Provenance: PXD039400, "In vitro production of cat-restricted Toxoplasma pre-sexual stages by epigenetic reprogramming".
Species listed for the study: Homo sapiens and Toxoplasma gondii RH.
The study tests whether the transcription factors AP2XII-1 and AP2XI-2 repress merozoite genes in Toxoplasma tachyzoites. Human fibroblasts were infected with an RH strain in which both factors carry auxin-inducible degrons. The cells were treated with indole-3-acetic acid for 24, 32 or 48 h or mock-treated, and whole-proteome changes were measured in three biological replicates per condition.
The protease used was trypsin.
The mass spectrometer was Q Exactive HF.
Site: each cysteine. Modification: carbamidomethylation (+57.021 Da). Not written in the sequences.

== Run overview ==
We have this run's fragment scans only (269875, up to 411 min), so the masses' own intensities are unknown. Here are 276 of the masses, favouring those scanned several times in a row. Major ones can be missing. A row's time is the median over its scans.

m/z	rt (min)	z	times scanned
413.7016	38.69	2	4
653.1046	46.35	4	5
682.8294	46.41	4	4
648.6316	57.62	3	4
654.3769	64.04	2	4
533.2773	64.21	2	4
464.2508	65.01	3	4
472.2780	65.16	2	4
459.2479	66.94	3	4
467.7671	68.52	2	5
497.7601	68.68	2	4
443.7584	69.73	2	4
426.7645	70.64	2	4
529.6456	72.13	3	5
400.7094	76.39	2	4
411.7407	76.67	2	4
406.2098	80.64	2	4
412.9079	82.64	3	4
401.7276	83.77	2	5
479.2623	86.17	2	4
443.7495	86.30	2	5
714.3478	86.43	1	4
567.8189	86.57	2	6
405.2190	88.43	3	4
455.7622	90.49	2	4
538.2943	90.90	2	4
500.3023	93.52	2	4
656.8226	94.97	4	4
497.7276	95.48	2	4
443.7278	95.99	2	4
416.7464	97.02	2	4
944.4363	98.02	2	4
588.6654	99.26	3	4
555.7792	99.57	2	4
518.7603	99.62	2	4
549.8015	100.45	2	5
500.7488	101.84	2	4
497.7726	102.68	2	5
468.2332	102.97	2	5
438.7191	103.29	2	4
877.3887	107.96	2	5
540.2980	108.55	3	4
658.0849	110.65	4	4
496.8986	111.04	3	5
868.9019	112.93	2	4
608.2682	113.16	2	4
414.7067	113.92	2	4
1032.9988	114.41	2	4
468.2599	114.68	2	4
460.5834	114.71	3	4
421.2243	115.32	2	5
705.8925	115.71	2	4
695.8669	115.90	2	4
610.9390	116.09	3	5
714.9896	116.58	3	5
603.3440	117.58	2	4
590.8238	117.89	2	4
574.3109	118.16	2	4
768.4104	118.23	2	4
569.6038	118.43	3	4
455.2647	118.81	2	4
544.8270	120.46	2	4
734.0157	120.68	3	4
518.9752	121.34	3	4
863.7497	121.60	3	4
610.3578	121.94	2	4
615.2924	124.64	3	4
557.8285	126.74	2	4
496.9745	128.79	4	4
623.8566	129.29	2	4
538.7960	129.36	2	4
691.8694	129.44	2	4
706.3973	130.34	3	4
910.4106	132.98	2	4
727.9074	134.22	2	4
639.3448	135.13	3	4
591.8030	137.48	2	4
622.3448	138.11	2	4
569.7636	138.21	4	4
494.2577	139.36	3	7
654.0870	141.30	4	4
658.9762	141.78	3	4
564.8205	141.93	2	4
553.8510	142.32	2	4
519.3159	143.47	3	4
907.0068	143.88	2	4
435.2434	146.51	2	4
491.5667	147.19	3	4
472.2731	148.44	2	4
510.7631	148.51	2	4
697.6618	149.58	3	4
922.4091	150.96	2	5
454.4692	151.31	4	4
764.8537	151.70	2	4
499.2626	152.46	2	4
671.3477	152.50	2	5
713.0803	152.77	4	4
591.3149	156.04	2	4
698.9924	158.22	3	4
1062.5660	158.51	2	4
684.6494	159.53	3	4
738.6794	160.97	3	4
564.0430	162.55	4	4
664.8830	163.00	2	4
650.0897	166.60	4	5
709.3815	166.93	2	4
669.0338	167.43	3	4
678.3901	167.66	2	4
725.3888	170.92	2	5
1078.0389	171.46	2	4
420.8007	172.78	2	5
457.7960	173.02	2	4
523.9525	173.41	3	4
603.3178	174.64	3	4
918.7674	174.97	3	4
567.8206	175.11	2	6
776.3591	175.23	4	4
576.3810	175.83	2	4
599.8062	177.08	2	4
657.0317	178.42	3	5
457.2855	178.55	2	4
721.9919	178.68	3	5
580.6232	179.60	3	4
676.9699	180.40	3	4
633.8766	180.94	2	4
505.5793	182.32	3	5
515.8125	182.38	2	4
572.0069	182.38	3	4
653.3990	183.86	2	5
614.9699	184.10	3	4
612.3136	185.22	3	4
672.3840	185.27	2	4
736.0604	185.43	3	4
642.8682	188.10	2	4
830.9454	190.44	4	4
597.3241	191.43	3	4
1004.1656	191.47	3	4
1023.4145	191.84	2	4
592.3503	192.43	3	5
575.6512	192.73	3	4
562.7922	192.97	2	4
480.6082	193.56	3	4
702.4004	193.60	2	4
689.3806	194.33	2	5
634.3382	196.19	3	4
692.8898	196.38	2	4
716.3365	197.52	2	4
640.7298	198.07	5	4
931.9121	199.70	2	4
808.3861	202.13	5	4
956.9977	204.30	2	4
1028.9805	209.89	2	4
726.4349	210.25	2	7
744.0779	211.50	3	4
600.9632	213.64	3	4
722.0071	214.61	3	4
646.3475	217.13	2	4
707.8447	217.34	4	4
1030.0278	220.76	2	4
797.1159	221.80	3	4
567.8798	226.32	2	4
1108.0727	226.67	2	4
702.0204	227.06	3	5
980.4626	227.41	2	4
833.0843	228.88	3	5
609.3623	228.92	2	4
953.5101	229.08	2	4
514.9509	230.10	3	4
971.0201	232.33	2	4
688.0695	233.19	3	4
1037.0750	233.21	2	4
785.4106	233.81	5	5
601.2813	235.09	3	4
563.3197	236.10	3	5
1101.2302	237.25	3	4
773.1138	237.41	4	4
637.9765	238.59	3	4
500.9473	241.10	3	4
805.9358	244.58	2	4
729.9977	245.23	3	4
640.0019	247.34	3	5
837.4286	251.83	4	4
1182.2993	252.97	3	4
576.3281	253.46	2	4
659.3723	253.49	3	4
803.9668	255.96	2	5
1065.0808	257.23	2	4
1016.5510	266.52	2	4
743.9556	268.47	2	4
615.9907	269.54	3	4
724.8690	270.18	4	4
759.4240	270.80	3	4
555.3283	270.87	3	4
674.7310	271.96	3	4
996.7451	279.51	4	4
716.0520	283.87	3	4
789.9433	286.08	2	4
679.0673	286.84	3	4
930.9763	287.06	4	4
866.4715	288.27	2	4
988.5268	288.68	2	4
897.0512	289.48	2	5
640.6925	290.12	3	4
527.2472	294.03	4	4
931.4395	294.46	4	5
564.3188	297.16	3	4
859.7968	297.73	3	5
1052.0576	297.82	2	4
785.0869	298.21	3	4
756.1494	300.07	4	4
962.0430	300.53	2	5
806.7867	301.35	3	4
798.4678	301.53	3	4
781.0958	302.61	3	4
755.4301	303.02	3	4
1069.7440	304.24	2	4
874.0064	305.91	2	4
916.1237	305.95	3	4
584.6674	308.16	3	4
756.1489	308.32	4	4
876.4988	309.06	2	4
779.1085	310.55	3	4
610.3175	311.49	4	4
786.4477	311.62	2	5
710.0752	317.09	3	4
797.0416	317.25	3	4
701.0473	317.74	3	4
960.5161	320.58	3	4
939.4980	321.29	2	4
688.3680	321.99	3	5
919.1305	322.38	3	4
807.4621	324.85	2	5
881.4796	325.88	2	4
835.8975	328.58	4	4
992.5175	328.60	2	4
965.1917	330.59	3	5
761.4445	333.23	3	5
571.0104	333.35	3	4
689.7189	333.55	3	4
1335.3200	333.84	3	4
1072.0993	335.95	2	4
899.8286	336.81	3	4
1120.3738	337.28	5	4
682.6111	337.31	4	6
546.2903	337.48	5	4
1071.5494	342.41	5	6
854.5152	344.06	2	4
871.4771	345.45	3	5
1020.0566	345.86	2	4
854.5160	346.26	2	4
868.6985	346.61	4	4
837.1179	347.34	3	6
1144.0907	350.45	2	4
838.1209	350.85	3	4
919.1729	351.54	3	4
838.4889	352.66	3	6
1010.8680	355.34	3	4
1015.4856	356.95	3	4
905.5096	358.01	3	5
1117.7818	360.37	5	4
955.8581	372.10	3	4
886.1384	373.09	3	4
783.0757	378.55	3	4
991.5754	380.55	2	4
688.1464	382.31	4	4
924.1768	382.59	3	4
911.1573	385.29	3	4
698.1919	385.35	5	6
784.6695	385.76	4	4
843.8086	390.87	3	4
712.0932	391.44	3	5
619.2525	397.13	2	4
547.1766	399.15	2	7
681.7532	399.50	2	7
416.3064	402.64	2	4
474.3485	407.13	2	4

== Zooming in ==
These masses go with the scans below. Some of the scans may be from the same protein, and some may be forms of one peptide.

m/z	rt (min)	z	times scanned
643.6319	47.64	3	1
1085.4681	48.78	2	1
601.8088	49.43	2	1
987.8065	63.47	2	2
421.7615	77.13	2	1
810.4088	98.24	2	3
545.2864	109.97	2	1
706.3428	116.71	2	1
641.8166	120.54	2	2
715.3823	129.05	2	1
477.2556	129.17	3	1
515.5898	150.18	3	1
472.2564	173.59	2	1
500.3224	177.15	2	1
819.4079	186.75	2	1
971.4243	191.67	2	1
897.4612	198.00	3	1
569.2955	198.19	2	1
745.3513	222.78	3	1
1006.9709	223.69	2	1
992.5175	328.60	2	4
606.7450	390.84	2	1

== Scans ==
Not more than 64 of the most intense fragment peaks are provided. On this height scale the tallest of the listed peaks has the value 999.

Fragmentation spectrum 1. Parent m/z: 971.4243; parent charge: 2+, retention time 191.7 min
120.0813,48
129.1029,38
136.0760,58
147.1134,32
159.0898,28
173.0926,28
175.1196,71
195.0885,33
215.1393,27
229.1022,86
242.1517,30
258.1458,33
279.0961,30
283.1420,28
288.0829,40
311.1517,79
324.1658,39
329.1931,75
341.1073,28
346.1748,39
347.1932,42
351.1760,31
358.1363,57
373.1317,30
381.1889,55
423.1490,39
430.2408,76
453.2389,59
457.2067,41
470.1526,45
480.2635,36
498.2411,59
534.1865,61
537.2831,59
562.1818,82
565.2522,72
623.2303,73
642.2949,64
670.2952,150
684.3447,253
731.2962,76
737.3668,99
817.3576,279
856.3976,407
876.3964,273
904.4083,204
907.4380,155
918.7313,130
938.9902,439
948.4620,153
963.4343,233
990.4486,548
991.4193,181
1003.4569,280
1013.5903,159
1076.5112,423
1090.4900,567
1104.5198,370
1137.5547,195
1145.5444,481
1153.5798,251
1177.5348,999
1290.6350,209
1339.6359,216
Likeliest peptide: AEGDDYLSSFGDFGVGHPA isolated at M+1
Assignment confidence: 0.99
Assigned peaks: y3+ = 324.17, y4+ = 381.19, y5+ = 480.26, y6+ = 537.28, y7+ = 684.34, y9+ = 856.40, y10+ = 1003.46, y11+ = 1090.49, y12+ = 1177.53, y13+ = 1290.64, b4+ = 373.13, b5-H2O+ = 470.15, a2+ = 173.09, internal-GDD = 288.08, internal-GVGH = 351.18, F immonium = 120.08, Y immonium = 136.08

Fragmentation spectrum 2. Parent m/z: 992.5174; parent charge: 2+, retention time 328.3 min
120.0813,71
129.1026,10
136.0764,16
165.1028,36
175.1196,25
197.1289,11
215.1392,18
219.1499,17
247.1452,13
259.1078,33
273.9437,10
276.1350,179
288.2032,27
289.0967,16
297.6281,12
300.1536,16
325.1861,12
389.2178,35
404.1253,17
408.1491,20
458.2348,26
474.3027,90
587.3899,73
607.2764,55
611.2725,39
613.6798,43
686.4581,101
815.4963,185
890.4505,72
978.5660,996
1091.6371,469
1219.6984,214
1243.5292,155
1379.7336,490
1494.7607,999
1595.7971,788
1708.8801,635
Likeliest peptide: FQLTDCQIYEVLSVIR
Assignment confidence: 0.99
Assigned peaks: y1+ = 175.12, y2+ = 288.20, y4+ = 474.30, y5+ = 587.39, y6+ = 686.46, y7+ = 815.50, y8+ = 978.57, y9+ = 1091.64, y10+ = 1219.70, y11+ = 1379.73, y12+ = 1494.76, y13+ = 1595.80, y14+ = 1708.88, b2+ = 276.14, b3+ = 389.22, b2-NH3+ = 259.11, internal-LT-H2O = 197.13, internal-LT = 215.14, internal-CQ = 289.10, internal-DCQ = 404.13, F immonium = 120.08, Y immonium = 136.08

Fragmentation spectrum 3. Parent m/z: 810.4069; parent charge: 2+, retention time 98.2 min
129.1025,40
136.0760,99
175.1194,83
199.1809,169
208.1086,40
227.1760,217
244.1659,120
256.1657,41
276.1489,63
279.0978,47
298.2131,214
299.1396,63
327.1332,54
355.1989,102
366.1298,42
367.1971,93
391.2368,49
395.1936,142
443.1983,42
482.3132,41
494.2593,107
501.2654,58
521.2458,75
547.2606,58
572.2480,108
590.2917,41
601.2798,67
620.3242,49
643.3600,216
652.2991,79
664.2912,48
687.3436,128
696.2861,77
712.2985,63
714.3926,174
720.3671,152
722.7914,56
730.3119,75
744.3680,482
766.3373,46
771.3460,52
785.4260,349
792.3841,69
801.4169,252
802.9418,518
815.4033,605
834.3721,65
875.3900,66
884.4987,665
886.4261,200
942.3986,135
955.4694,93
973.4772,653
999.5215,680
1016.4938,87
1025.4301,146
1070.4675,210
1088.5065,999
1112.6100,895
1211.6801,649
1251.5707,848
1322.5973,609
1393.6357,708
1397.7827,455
Likeliest peptide: LLAAYDSAAGWQEPK
Assignment confidence: 0.99
Assigned peaks: y2+ = 244.17, y4+ = 501.27, y5+ = 687.34, y6+ = 744.37, y7+ = 815.40, y8+ = 886.43, y9+ = 973.48, y10+ = 1088.51, y11+ = 1251.57, y12+ = 1322.60, y13+ = 1393.64, b2+ = 227.18, b3+ = 298.21, y1-H2O+ = 129.10, y3-H2O+ = 355.20, y9-H2O+ = 955.47, a2+ = 199.18, precursor-H2O++ = 801.42, internal-LAA = 256.17, internal-YD = 279.10, internal-YDS = 366.13, Y immonium = 136.08

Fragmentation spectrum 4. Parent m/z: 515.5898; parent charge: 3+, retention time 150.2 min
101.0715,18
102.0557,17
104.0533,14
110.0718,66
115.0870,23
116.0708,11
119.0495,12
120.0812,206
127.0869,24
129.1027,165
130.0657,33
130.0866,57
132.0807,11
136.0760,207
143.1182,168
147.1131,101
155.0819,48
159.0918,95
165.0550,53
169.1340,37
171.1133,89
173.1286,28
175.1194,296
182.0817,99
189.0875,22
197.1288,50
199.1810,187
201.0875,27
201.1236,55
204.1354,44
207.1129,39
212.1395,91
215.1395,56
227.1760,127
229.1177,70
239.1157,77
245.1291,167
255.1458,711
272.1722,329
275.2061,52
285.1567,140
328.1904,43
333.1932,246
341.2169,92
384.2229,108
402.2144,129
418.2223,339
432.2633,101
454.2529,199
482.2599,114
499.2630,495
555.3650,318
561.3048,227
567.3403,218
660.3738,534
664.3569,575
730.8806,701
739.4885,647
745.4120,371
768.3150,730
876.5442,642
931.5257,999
Likeliest peptide: THVDDAELFVGWR
Assignment confidence: 0.90
Assigned peaks: y1+ = 175.12, y3+ = 418.22, y5+ = 664.36, b2+ = 239.12, b7+ = 768.32, E immonium = 102.06, H immonium = 110.07, F immonium = 120.08, W immonium = 159.09

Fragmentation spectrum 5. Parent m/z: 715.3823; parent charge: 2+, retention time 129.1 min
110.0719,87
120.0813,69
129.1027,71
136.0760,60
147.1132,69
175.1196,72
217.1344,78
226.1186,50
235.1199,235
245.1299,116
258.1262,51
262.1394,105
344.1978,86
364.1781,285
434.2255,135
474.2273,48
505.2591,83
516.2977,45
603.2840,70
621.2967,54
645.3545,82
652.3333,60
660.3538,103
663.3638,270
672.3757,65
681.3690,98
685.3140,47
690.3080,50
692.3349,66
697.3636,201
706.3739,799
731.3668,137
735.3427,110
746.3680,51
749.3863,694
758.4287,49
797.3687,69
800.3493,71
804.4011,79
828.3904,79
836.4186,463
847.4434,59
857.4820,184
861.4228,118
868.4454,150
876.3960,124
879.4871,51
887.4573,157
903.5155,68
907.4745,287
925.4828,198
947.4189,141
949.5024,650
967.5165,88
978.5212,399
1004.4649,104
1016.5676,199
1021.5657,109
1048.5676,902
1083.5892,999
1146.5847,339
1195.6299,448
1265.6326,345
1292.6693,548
Likeliest peptide: HPFVLSPFAATDK
Assignment confidence: 0.99
Assigned peaks: y1+ = 147.11, y2+ = 262.14, y4+ = 434.23, y5+ = 505.26, y6+ = 652.33, y7+ = 749.39, y8+ = 836.42, y9+ = 949.50, y10+ = 1048.57, y11+ = 1195.63, y12+ = 1292.67, b2+ = 235.12, b6+ = 681.37, b8+ = 925.48, y1-H2O+ = 129.10, y7-H2O+ = 731.37, b3-H2O+ = 364.18, b6-H2O+ = 663.36, b8-H2O+ = 907.47, b9-H2O+ = 978.52, b12-H2O+ = 1265.63, precursor-H2O++ = 706.37, internal-PF-CO = 217.13, internal-PF = 245.13, internal-PFV = 344.20, H immonium = 110.07, F immonium = 120.08

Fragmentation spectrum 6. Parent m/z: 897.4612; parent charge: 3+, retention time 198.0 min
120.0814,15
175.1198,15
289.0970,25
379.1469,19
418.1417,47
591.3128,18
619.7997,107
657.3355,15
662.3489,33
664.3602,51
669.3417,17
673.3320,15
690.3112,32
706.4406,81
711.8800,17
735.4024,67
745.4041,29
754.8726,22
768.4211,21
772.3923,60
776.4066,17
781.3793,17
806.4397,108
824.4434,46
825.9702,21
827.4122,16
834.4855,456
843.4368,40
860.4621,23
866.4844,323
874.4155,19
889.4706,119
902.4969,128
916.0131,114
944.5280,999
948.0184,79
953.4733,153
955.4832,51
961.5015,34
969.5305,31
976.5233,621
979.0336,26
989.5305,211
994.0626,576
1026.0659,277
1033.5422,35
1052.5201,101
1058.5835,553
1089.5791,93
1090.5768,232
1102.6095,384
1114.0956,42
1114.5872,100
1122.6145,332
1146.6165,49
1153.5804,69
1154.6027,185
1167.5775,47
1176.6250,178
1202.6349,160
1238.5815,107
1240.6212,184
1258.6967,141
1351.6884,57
Likeliest peptide: IHNPSFQQTNALVSTVM[Oxidation]AASTSTLR
Assignment confidence: 0.90
Assigned peaks: y1+ = 175.12, y6+ = 664.36, y7+ = 735.40, y8+ = 806.44, y9+ = 953.47, y10+ = 1052.52, y11+ = 1153.58, y12+ = 1240.62, b11+ = 1238.58, b11++ = 619.80, b12+ = 1351.69, y9-CH4SO+ = 889.47, y12-CH4SO+ = 1176.63, y22-H2O++ = 1154.60, F immonium = 120.08

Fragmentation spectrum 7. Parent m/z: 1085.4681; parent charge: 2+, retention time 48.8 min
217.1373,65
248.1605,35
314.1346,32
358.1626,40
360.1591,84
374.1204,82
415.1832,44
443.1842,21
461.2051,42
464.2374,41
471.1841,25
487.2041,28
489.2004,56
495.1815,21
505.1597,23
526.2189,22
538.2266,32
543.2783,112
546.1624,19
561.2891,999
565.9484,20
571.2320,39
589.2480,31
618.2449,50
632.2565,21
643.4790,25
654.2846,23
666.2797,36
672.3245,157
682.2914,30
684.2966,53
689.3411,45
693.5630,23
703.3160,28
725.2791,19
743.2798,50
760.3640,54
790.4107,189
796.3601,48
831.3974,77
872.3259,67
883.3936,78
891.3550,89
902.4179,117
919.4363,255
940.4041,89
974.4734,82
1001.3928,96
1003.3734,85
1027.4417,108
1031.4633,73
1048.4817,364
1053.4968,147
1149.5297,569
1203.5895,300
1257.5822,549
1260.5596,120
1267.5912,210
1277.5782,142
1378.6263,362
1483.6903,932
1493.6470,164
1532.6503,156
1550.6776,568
Likeliest peptide: no reliable match

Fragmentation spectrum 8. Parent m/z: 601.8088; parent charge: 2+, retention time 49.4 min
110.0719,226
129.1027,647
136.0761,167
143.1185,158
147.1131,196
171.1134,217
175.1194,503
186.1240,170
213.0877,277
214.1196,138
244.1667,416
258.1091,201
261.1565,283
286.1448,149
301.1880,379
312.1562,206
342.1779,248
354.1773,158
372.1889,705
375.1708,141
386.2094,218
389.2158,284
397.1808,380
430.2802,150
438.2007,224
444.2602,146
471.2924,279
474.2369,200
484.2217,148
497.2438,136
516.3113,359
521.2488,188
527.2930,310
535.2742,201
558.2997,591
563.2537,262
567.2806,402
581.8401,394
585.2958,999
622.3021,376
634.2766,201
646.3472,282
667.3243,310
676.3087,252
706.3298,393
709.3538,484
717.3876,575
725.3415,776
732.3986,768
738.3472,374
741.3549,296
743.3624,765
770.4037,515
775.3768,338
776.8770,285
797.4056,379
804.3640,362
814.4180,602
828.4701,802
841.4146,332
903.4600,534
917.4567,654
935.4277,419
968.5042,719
Likeliest peptide: VAEGEVM[Oxidation]GAVPK
Assignment confidence: 0.99
Assigned peaks: y1+ = 147.11, y2+ = 244.17, y5+ = 471.29, y7+ = 717.39, y9+ = 903.46, b2+ = 171.11, b6+ = 585.30, y1-H2O+ = 129.10, y10-CH4SO+ = 968.50, b6-H2O+ = 567.28, a2+ = 143.12

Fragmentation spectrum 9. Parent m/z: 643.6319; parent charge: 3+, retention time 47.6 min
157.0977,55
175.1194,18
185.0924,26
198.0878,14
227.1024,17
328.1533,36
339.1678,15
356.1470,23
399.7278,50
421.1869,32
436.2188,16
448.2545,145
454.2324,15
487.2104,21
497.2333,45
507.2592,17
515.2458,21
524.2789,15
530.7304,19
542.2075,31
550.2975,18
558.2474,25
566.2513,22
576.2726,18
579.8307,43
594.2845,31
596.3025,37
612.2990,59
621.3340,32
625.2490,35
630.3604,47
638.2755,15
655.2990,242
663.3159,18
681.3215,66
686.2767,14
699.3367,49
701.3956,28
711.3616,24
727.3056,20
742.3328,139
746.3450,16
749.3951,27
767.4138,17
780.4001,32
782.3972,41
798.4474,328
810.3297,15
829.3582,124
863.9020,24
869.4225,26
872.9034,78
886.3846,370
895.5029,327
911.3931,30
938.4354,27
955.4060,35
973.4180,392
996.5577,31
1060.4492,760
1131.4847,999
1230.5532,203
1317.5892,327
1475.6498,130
Likeliest peptide: SPPTASASVASSGSSPHMDR
Assignment confidence: 0.99
Assigned peaks: y1+ = 175.12, y3+ = 421.19, y4+ = 558.25, y5+ = 655.30, y5++ = 328.15, y6+ = 742.33, y7+ = 829.36, y8+ = 886.38, y9+ = 973.42, y9++ = 487.21, y10+ = 1060.45, y10++ = 530.73, y11+ = 1131.48, y11++ = 566.25, y12+ = 1230.55, y13+ = 1317.59, y15+ = 1475.65, y18++ = 872.90, b2+ = 185.09, b5+ = 454.23, b7+ = 612.30, b8+ = 699.34, y5-NH3+ = 638.28, y9-H2O+ = 955.41, y18-H2O++ = 863.90, b5-H2O+ = 436.22, b7-H2O+ = 594.28, b8-H2O+ = 681.32, a2+ = 157.10, internal-PTASAS = 515.25
Another precursor seems to contribute: GSAATPEEGETPPAGQVAQK/3 at m/z 642.31, with y6+ = 630.36, y7+ = 701.40, y8+ = 798.45, y9+ = 895.50

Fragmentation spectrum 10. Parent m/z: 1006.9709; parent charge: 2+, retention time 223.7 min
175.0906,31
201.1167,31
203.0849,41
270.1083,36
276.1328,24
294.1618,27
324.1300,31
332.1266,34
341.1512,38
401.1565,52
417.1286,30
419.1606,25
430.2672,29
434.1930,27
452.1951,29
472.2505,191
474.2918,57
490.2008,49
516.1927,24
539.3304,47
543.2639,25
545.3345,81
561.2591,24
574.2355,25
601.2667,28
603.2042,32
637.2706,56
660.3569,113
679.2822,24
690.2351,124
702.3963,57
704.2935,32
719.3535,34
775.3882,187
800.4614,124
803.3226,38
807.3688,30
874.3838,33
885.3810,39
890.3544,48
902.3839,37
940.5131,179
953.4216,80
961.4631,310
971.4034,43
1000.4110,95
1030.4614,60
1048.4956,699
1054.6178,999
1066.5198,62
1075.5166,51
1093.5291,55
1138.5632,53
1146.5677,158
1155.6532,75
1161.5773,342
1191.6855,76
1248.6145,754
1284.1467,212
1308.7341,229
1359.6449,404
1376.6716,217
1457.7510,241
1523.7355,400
Likeliest peptide: AMESAFQSLSWDDADVLK
Assignment confidence: 0.99
Assigned peaks: y4+ = 474.29, y5+ = 545.33, y6+ = 660.36, y7+ = 775.39, y8+ = 961.46, y9+ = 1048.50, y10+ = 1161.58, y11+ = 1248.61, y12+ = 1376.67, y13+ = 1523.74, b2+ = 203.08, b3+ = 332.13, b4+ = 419.16, b5+ = 490.20, b6+ = 637.27, y12-NH3+ = 1359.64, a2+ = 175.09, internal-FQ = 276.13, internal-DDAD = 417.13

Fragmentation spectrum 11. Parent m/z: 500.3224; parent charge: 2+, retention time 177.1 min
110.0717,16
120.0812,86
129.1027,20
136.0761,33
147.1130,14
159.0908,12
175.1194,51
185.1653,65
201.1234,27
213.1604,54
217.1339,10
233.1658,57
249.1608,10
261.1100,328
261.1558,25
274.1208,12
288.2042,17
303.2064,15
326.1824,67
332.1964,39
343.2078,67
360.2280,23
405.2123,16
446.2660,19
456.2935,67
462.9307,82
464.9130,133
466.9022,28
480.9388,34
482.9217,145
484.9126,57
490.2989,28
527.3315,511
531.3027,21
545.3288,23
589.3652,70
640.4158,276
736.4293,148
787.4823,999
Likeliest peptide: LVFLALPAR
Assignment confidence: 0.99
Assigned peaks: y1+ = 175.12, y3+ = 343.21, y4+ = 456.29, y5+ = 527.33, y6+ = 640.42, y7+ = 787.48, b2+ = 213.16, b3+ = 360.23, y3-NH3+ = 326.18, a2+ = 185.17, internal-FLA = 332.20, F immonium = 120.08

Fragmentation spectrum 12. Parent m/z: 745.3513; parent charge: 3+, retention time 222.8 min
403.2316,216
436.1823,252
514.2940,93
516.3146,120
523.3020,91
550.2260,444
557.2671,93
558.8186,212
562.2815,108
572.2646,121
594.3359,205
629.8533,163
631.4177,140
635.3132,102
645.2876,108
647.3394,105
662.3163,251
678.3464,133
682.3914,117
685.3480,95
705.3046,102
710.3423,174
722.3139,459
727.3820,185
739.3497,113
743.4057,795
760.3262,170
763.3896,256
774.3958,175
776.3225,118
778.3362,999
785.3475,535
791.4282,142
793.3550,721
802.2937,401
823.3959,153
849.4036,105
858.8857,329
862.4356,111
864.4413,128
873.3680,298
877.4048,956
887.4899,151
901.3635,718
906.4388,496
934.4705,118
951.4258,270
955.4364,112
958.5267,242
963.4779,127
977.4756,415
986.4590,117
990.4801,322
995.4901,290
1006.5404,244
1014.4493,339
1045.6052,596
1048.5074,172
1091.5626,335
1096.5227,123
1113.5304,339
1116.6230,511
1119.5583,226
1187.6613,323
Likeliest peptide: unknown
Some peaks fit a peptide that may have been co-isolated: LPLPPLPTSEAAAALACSEAQK/3 at m/z 745.73, with y5+ = 562.28, b6+ = 631.42, y6+ = 722.31, y7+ = 793.36, y8+ = 906.44, y9+ = 977.48, y10+ = 1048.51, b11+ = 1116.62, b12+ = 1187.66

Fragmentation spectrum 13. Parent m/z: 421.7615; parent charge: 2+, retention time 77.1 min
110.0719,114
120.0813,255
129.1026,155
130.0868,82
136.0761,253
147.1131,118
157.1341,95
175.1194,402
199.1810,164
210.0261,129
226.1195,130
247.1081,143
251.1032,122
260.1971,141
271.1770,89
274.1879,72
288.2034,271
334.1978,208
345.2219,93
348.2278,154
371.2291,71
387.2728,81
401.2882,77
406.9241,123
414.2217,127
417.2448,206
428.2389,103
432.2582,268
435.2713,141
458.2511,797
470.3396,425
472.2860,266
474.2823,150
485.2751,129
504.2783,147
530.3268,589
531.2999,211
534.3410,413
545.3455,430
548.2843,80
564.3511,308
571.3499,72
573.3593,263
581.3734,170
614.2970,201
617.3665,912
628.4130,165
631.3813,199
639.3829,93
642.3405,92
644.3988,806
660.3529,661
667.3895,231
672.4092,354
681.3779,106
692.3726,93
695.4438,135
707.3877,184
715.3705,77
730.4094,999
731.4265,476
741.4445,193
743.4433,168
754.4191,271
Likeliest peptide: VATVSLPR
Assignment confidence: 0.65
Assigned peaks: y1+ = 175.12, y4+ = 472.29, y6+ = 672.41, y7+ = 743.44, b4+ = 371.23, b6+ = 571.35

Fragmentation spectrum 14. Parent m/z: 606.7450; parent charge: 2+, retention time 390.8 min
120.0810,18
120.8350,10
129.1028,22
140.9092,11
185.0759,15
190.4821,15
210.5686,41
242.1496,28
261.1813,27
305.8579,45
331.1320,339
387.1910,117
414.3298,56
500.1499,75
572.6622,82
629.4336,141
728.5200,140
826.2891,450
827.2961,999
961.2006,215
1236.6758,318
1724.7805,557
Likeliest peptide: QLCEM[Oxidation]EACR
Assignment confidence: 0.60
Assigned peaks: b2+ = 242.15

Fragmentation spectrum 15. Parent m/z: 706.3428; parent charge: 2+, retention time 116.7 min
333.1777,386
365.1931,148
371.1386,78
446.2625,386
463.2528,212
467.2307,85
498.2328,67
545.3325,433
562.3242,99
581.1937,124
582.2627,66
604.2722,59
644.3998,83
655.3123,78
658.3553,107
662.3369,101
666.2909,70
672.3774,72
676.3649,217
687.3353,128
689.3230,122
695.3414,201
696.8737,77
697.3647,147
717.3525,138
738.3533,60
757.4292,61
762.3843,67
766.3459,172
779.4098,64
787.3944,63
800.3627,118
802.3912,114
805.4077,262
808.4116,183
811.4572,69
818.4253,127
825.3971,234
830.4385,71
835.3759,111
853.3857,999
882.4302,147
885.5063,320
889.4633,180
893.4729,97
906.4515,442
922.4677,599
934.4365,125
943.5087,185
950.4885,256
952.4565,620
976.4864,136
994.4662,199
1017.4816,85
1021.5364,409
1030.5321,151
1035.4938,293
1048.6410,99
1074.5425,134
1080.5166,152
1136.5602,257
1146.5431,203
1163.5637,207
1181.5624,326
Likeliest peptide: EVCVNLIDEYR isolated at M+2
Assignment confidence: 0.99
Assigned peaks: y3+ = 467.23, y4+ = 582.26, y5+ = 695.34, y6+ = 808.41, y7+ = 922.47, y8+ = 1021.54, y9+ = 1181.56, y9-H2O+ = 1163.56, b3-H2O+ = 371.14

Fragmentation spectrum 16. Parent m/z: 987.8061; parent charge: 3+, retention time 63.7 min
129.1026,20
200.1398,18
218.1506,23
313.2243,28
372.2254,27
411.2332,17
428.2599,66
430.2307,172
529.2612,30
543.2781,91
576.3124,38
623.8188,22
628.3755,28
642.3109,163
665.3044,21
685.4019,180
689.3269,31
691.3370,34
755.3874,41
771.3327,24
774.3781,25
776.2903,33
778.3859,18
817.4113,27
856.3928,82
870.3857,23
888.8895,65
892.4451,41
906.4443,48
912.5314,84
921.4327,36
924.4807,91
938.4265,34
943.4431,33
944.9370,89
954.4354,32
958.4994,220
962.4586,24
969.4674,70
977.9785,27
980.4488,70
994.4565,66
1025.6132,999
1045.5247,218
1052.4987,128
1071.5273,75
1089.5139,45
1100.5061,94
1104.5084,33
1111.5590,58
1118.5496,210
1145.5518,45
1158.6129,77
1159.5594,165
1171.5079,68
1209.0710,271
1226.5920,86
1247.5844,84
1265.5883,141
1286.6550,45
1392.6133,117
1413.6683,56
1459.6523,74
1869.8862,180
Likeliest peptide: not identified

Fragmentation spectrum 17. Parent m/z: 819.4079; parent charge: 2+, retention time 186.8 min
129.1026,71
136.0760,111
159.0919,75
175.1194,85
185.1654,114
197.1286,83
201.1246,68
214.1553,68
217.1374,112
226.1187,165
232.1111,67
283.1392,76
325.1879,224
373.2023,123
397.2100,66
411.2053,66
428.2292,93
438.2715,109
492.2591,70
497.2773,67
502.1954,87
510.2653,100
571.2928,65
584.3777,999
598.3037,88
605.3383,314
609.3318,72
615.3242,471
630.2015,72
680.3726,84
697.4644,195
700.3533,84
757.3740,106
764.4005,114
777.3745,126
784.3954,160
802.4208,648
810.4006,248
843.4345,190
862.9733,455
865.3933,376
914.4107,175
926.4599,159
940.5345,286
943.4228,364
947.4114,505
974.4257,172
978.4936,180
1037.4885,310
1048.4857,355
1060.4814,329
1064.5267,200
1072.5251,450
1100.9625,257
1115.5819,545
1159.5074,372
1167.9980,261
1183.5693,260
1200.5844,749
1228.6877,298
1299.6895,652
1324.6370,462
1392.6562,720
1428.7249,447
Likeliest peptide: unknown

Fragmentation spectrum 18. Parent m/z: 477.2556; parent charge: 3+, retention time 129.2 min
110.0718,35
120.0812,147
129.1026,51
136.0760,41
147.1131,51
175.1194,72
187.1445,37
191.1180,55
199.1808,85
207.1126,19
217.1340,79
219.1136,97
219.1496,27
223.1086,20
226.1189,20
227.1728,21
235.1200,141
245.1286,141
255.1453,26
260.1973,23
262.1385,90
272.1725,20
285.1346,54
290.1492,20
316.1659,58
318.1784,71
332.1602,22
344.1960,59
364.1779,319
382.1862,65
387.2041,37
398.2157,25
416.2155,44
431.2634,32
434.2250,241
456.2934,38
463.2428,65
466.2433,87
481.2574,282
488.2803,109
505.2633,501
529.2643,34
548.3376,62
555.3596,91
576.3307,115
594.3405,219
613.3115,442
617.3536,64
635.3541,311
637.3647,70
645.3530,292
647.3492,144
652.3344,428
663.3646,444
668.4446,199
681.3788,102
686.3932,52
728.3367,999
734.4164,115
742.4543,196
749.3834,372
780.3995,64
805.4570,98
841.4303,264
Same neutral mass as scan 5, in a different charge state and at about the same time. Shared peaks include scan 5's b2+, b6+, y1+, y2+, y4+, y5+, y6+ and y7+.
Likeliest peptide: HPFVLSPFAATDK
Assignment confidence: 0.99
Assigned peaks: y1+ = 147.11, y2+ = 262.14, y4+ = 434.23, y5+ = 505.26, y6+ = 652.33, y7+ = 749.38, b2+ = 235.12, b3+ = 382.19, b4+ = 481.26, b5+ = 594.34, b6+ = 681.38, y1-H2O+ = 129.10, y4-H2O+ = 416.22, y9-H2O++ = 466.24, b3-H2O+ = 364.18, b5-H2O+ = 576.33, b6-H2O+ = 663.36, internal-FA-CO = 191.12, internal-PF-CO = 217.13, internal-FA = 219.11, internal-PF = 245.13, internal-FAA = 290.15, internal-PFA = 316.17, internal-SPF = 332.16, internal-PFV = 344.20, internal-PFAA = 387.20, H immonium = 110.07, F immonium = 120.08

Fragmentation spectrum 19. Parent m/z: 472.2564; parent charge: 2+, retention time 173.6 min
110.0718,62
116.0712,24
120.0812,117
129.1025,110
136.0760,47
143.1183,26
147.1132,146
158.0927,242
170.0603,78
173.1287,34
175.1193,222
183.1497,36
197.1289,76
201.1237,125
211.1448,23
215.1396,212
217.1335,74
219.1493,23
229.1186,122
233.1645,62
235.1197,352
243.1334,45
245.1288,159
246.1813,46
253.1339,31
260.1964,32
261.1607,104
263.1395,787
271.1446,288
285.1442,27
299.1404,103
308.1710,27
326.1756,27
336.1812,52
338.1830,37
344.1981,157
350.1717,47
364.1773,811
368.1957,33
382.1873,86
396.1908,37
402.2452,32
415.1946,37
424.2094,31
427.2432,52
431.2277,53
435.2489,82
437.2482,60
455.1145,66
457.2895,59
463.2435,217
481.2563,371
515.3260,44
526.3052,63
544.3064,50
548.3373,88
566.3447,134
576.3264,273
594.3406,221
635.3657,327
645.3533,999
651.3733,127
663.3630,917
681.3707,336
Against scan 18, this peptide measures about 486.25 Da lighter. Shared peaks include scan 18's b2+, b3+, b4+, b5+ and b6+. Shifted by that mass: that scan's y7+ to 263.14 (y2+ here).
Likeliest peptide: HPFVLSPF
Assignment confidence: 0.98
Assigned peaks: y2+ = 263.14, y3+ = 350.17, b2+ = 235.12, b3+ = 382.19, b4+ = 481.26, b5+ = 594.34, b6+ = 681.37, y2-H2O+ = 245.13, b3-H2O+ = 364.18, b5-H2O+ = 576.33, b6-H2O+ = 663.36, a5+ = 566.34, internal-LS-CO = 173.13, internal-LS = 201.12, internal-PFV = 344.20, H immonium = 110.07, F immonium = 120.08

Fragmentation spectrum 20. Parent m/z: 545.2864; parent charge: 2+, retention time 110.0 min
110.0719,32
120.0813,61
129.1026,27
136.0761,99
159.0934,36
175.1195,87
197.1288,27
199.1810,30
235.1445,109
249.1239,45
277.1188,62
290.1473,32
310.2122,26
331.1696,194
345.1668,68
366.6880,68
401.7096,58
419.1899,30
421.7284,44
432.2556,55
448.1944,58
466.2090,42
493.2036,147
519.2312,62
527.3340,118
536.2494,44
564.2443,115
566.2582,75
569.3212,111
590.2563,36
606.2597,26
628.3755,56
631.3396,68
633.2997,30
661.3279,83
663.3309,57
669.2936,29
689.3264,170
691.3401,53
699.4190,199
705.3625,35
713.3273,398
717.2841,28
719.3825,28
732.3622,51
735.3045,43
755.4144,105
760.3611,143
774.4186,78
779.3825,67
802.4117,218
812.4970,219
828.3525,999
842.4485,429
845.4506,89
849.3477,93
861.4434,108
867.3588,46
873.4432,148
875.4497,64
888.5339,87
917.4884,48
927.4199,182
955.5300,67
Likeliest peptide: unassigned
Some peaks fit a peptide that may have been co-isolated: YVDFFEDR/2 at m/z 545.75, with y1+ = 175.12, y2+ = 290.15, y3+ = 419.19, y4+ = 566.26, y5+ = 713.33, y6+ = 828.35, y7+ = 927.42

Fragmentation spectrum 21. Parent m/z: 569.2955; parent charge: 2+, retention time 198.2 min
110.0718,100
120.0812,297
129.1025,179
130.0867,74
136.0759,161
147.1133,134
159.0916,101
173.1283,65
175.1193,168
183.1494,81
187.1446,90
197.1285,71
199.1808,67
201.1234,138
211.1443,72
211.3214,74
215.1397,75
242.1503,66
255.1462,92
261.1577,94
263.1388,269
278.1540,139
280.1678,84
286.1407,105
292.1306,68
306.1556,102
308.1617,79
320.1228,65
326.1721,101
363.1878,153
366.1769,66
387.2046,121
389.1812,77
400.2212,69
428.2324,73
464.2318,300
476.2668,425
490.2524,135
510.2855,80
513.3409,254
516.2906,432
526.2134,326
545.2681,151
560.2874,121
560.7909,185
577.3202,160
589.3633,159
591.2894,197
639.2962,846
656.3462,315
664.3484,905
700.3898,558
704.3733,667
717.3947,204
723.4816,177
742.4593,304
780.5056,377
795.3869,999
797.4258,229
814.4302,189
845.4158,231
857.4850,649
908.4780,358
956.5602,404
Likeliest peptide: QTLMSLWMK
Assignment confidence: 0.99
Assigned peaks: y1+ = 147.11, y2+ = 278.15, y3+ = 464.23, y4+ = 577.32, y5+ = 664.35, y6+ = 795.39, y7+ = 908.48, y1-H2O+ = 129.10, y1-NH3+ = 130.09, b3-NH3+ = 326.17, b6-H2O+ = 656.35, precursor-H2O++ = 560.29, precursor-NH3++ = 560.79, internal-SLW = 387.20, W immonium = 159.09

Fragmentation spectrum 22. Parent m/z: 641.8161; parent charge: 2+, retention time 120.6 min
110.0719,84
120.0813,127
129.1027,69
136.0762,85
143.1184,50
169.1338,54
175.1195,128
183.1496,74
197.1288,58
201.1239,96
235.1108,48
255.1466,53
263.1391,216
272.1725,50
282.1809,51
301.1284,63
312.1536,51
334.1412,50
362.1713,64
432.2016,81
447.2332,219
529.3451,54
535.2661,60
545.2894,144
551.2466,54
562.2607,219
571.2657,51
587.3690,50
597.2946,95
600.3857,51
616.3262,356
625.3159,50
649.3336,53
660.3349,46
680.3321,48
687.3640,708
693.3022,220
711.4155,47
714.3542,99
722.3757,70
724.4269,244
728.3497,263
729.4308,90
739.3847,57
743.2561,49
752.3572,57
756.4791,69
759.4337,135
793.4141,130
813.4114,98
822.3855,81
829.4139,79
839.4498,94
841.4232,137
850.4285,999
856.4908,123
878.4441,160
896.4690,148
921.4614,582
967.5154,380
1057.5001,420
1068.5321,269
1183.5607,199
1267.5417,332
Likeliest peptide: VDFAYAALCPR
Assignment confidence: 0.99
Assigned peaks: y1+ = 175.12, y2+ = 272.17, y3+ = 432.20, y4+ = 545.29, y5+ = 616.33, y6+ = 687.36, y7+ = 850.43, y8+ = 921.46, y9+ = 1068.53, y10+ = 1183.56, b3+ = 362.17, y2-NH3+ = 255.15, internal-AY = 235.11, internal-DFA = 334.14, F immonium = 120.08, Y immonium = 136.08

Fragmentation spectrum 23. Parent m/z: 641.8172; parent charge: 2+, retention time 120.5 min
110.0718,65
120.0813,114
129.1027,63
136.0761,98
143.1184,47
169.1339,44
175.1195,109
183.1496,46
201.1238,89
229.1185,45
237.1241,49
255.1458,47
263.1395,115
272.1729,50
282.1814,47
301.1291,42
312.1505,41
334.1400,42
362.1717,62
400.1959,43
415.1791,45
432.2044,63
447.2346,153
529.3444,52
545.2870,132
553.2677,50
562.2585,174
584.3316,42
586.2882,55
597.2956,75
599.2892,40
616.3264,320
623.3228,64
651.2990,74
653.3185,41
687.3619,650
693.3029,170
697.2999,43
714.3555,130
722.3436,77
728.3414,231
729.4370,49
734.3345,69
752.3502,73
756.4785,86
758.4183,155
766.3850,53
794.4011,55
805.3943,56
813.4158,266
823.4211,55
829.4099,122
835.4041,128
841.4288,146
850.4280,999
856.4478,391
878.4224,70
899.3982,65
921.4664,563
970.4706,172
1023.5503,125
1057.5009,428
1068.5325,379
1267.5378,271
The same precursor as scan 22 and at about the same time. The peaks in common include scan 22's y2+, y3+, y4+, y5+, y6+, y7+, y8+ and y9+.
Likeliest peptide: VDFAYAALCPR
Assignment confidence: 0.99
Assigned peaks: y1+ = 175.12, y2+ = 272.17, y3+ = 432.20, y4+ = 545.29, y5+ = 616.33, y6+ = 687.36, y7+ = 850.43, y8+ = 921.47, y9+ = 1068.53, b3+ = 362.17, y2-NH3+ = 255.15, y3-NH3+ = 415.18, internal-DFA = 334.14, F immonium = 120.08, Y immonium = 136.08

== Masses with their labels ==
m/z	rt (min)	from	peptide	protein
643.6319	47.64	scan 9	SPPTASASVASSGSSPHMDR	ATPTG10-like domain-containing protein (B9PZM9)
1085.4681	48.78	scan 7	unassigned	-
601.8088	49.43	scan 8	VAEGEVM[Oxidation]GAVPK	Poly(ADP-ribose) polymerase and DNA-Ligase Zn-finger region domain-containing protein (A0A125YUF3)
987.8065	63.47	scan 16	unassigned	-
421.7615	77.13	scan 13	VATVSLPR (uncertain)	Trypsin (P00761) of Sus scrofa, a contaminant, if the peptide is right
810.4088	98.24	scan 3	LLAAYDSAAGWQEPK	ATPTG10-like domain-containing protein (B9PZM9)
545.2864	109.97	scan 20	unassigned	-
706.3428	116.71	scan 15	EVCVNLIDEYR isolated at M+2	Tubulin gamma chain (A0A125YV55)
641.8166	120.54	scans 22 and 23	VDFAYAALCPR	ATPTG10-like domain-containing protein (B9PZM9)
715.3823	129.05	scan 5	HPFVLSPFAATDK	ATPTG10-like domain-containing protein (B9PZM9)
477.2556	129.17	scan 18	HPFVLSPFAATDK	ATPTG10-like domain-containing protein (B9PZM9)
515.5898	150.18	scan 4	THVDDAELFVGWR	Poly(ADP-ribose) polymerase and DNA-Ligase Zn-finger region domain-containing protein (A0A125YUF3)
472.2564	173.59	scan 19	HPFVLSPF	ATPTG10-like domain-containing protein (B9PZM9)
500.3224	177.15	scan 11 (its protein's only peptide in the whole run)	LVFLALPAR	Palmitoyltransferase (B9Q2P8) (rests on one peptide)
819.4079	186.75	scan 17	unassigned	-
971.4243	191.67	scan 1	AEGDDYLSSFGDFGVGHPA isolated at M+1	Tubulin gamma chain (A0A125YV55)
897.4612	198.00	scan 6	IHNPSFQQTNALVSTVM[Oxidation]AASTSTLR	Tubulin gamma chain (A0A125YV55)
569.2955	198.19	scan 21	QTLMSLWMK	ATPTG10-like domain-containing protein (B9PZM9)
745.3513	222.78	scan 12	unassigned	-
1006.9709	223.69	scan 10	AMESAFQSLSWDDADVLK	ATPTG10-like domain-containing protein (B9PZM9)
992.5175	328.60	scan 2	FQLTDCQIYEVLSVIR	DPYSL2
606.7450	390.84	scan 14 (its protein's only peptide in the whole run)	QLCEM[Oxidation]EACR (uncertain)	CDR2L, if the peptide is right (rests on one peptide)

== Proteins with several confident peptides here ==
- Scans 1, 6 and 15: 3 peptides of Tubulin gamma chain (BN1205_067890, A0A125YV55, Toxoplasma gondii). These scans cover residues 223-247, 431-441 and 443-461 of its 461 residues.
- Scans 3, 5, 9, 10, 18, 19, 21, 22 and 23: 7 peptides of ATPTG10-like domain-containing protein (BN1205_030960, B9PZM9, Toxoplasma gondii). These scans cover residues 2-21, 28-60, 76-86, 95-103 and 113-125 of its 138 residues.
- Scans 4 and 8: 2 peptides of Poly(ADP-ribose) polymerase and DNA-Ligase Zn-finger region domain-containing protein (TGVEG_293510, A0A125YUF3, Toxoplasma gondii). These scans cover residues 118-130 and 333-344 of its 392 residues.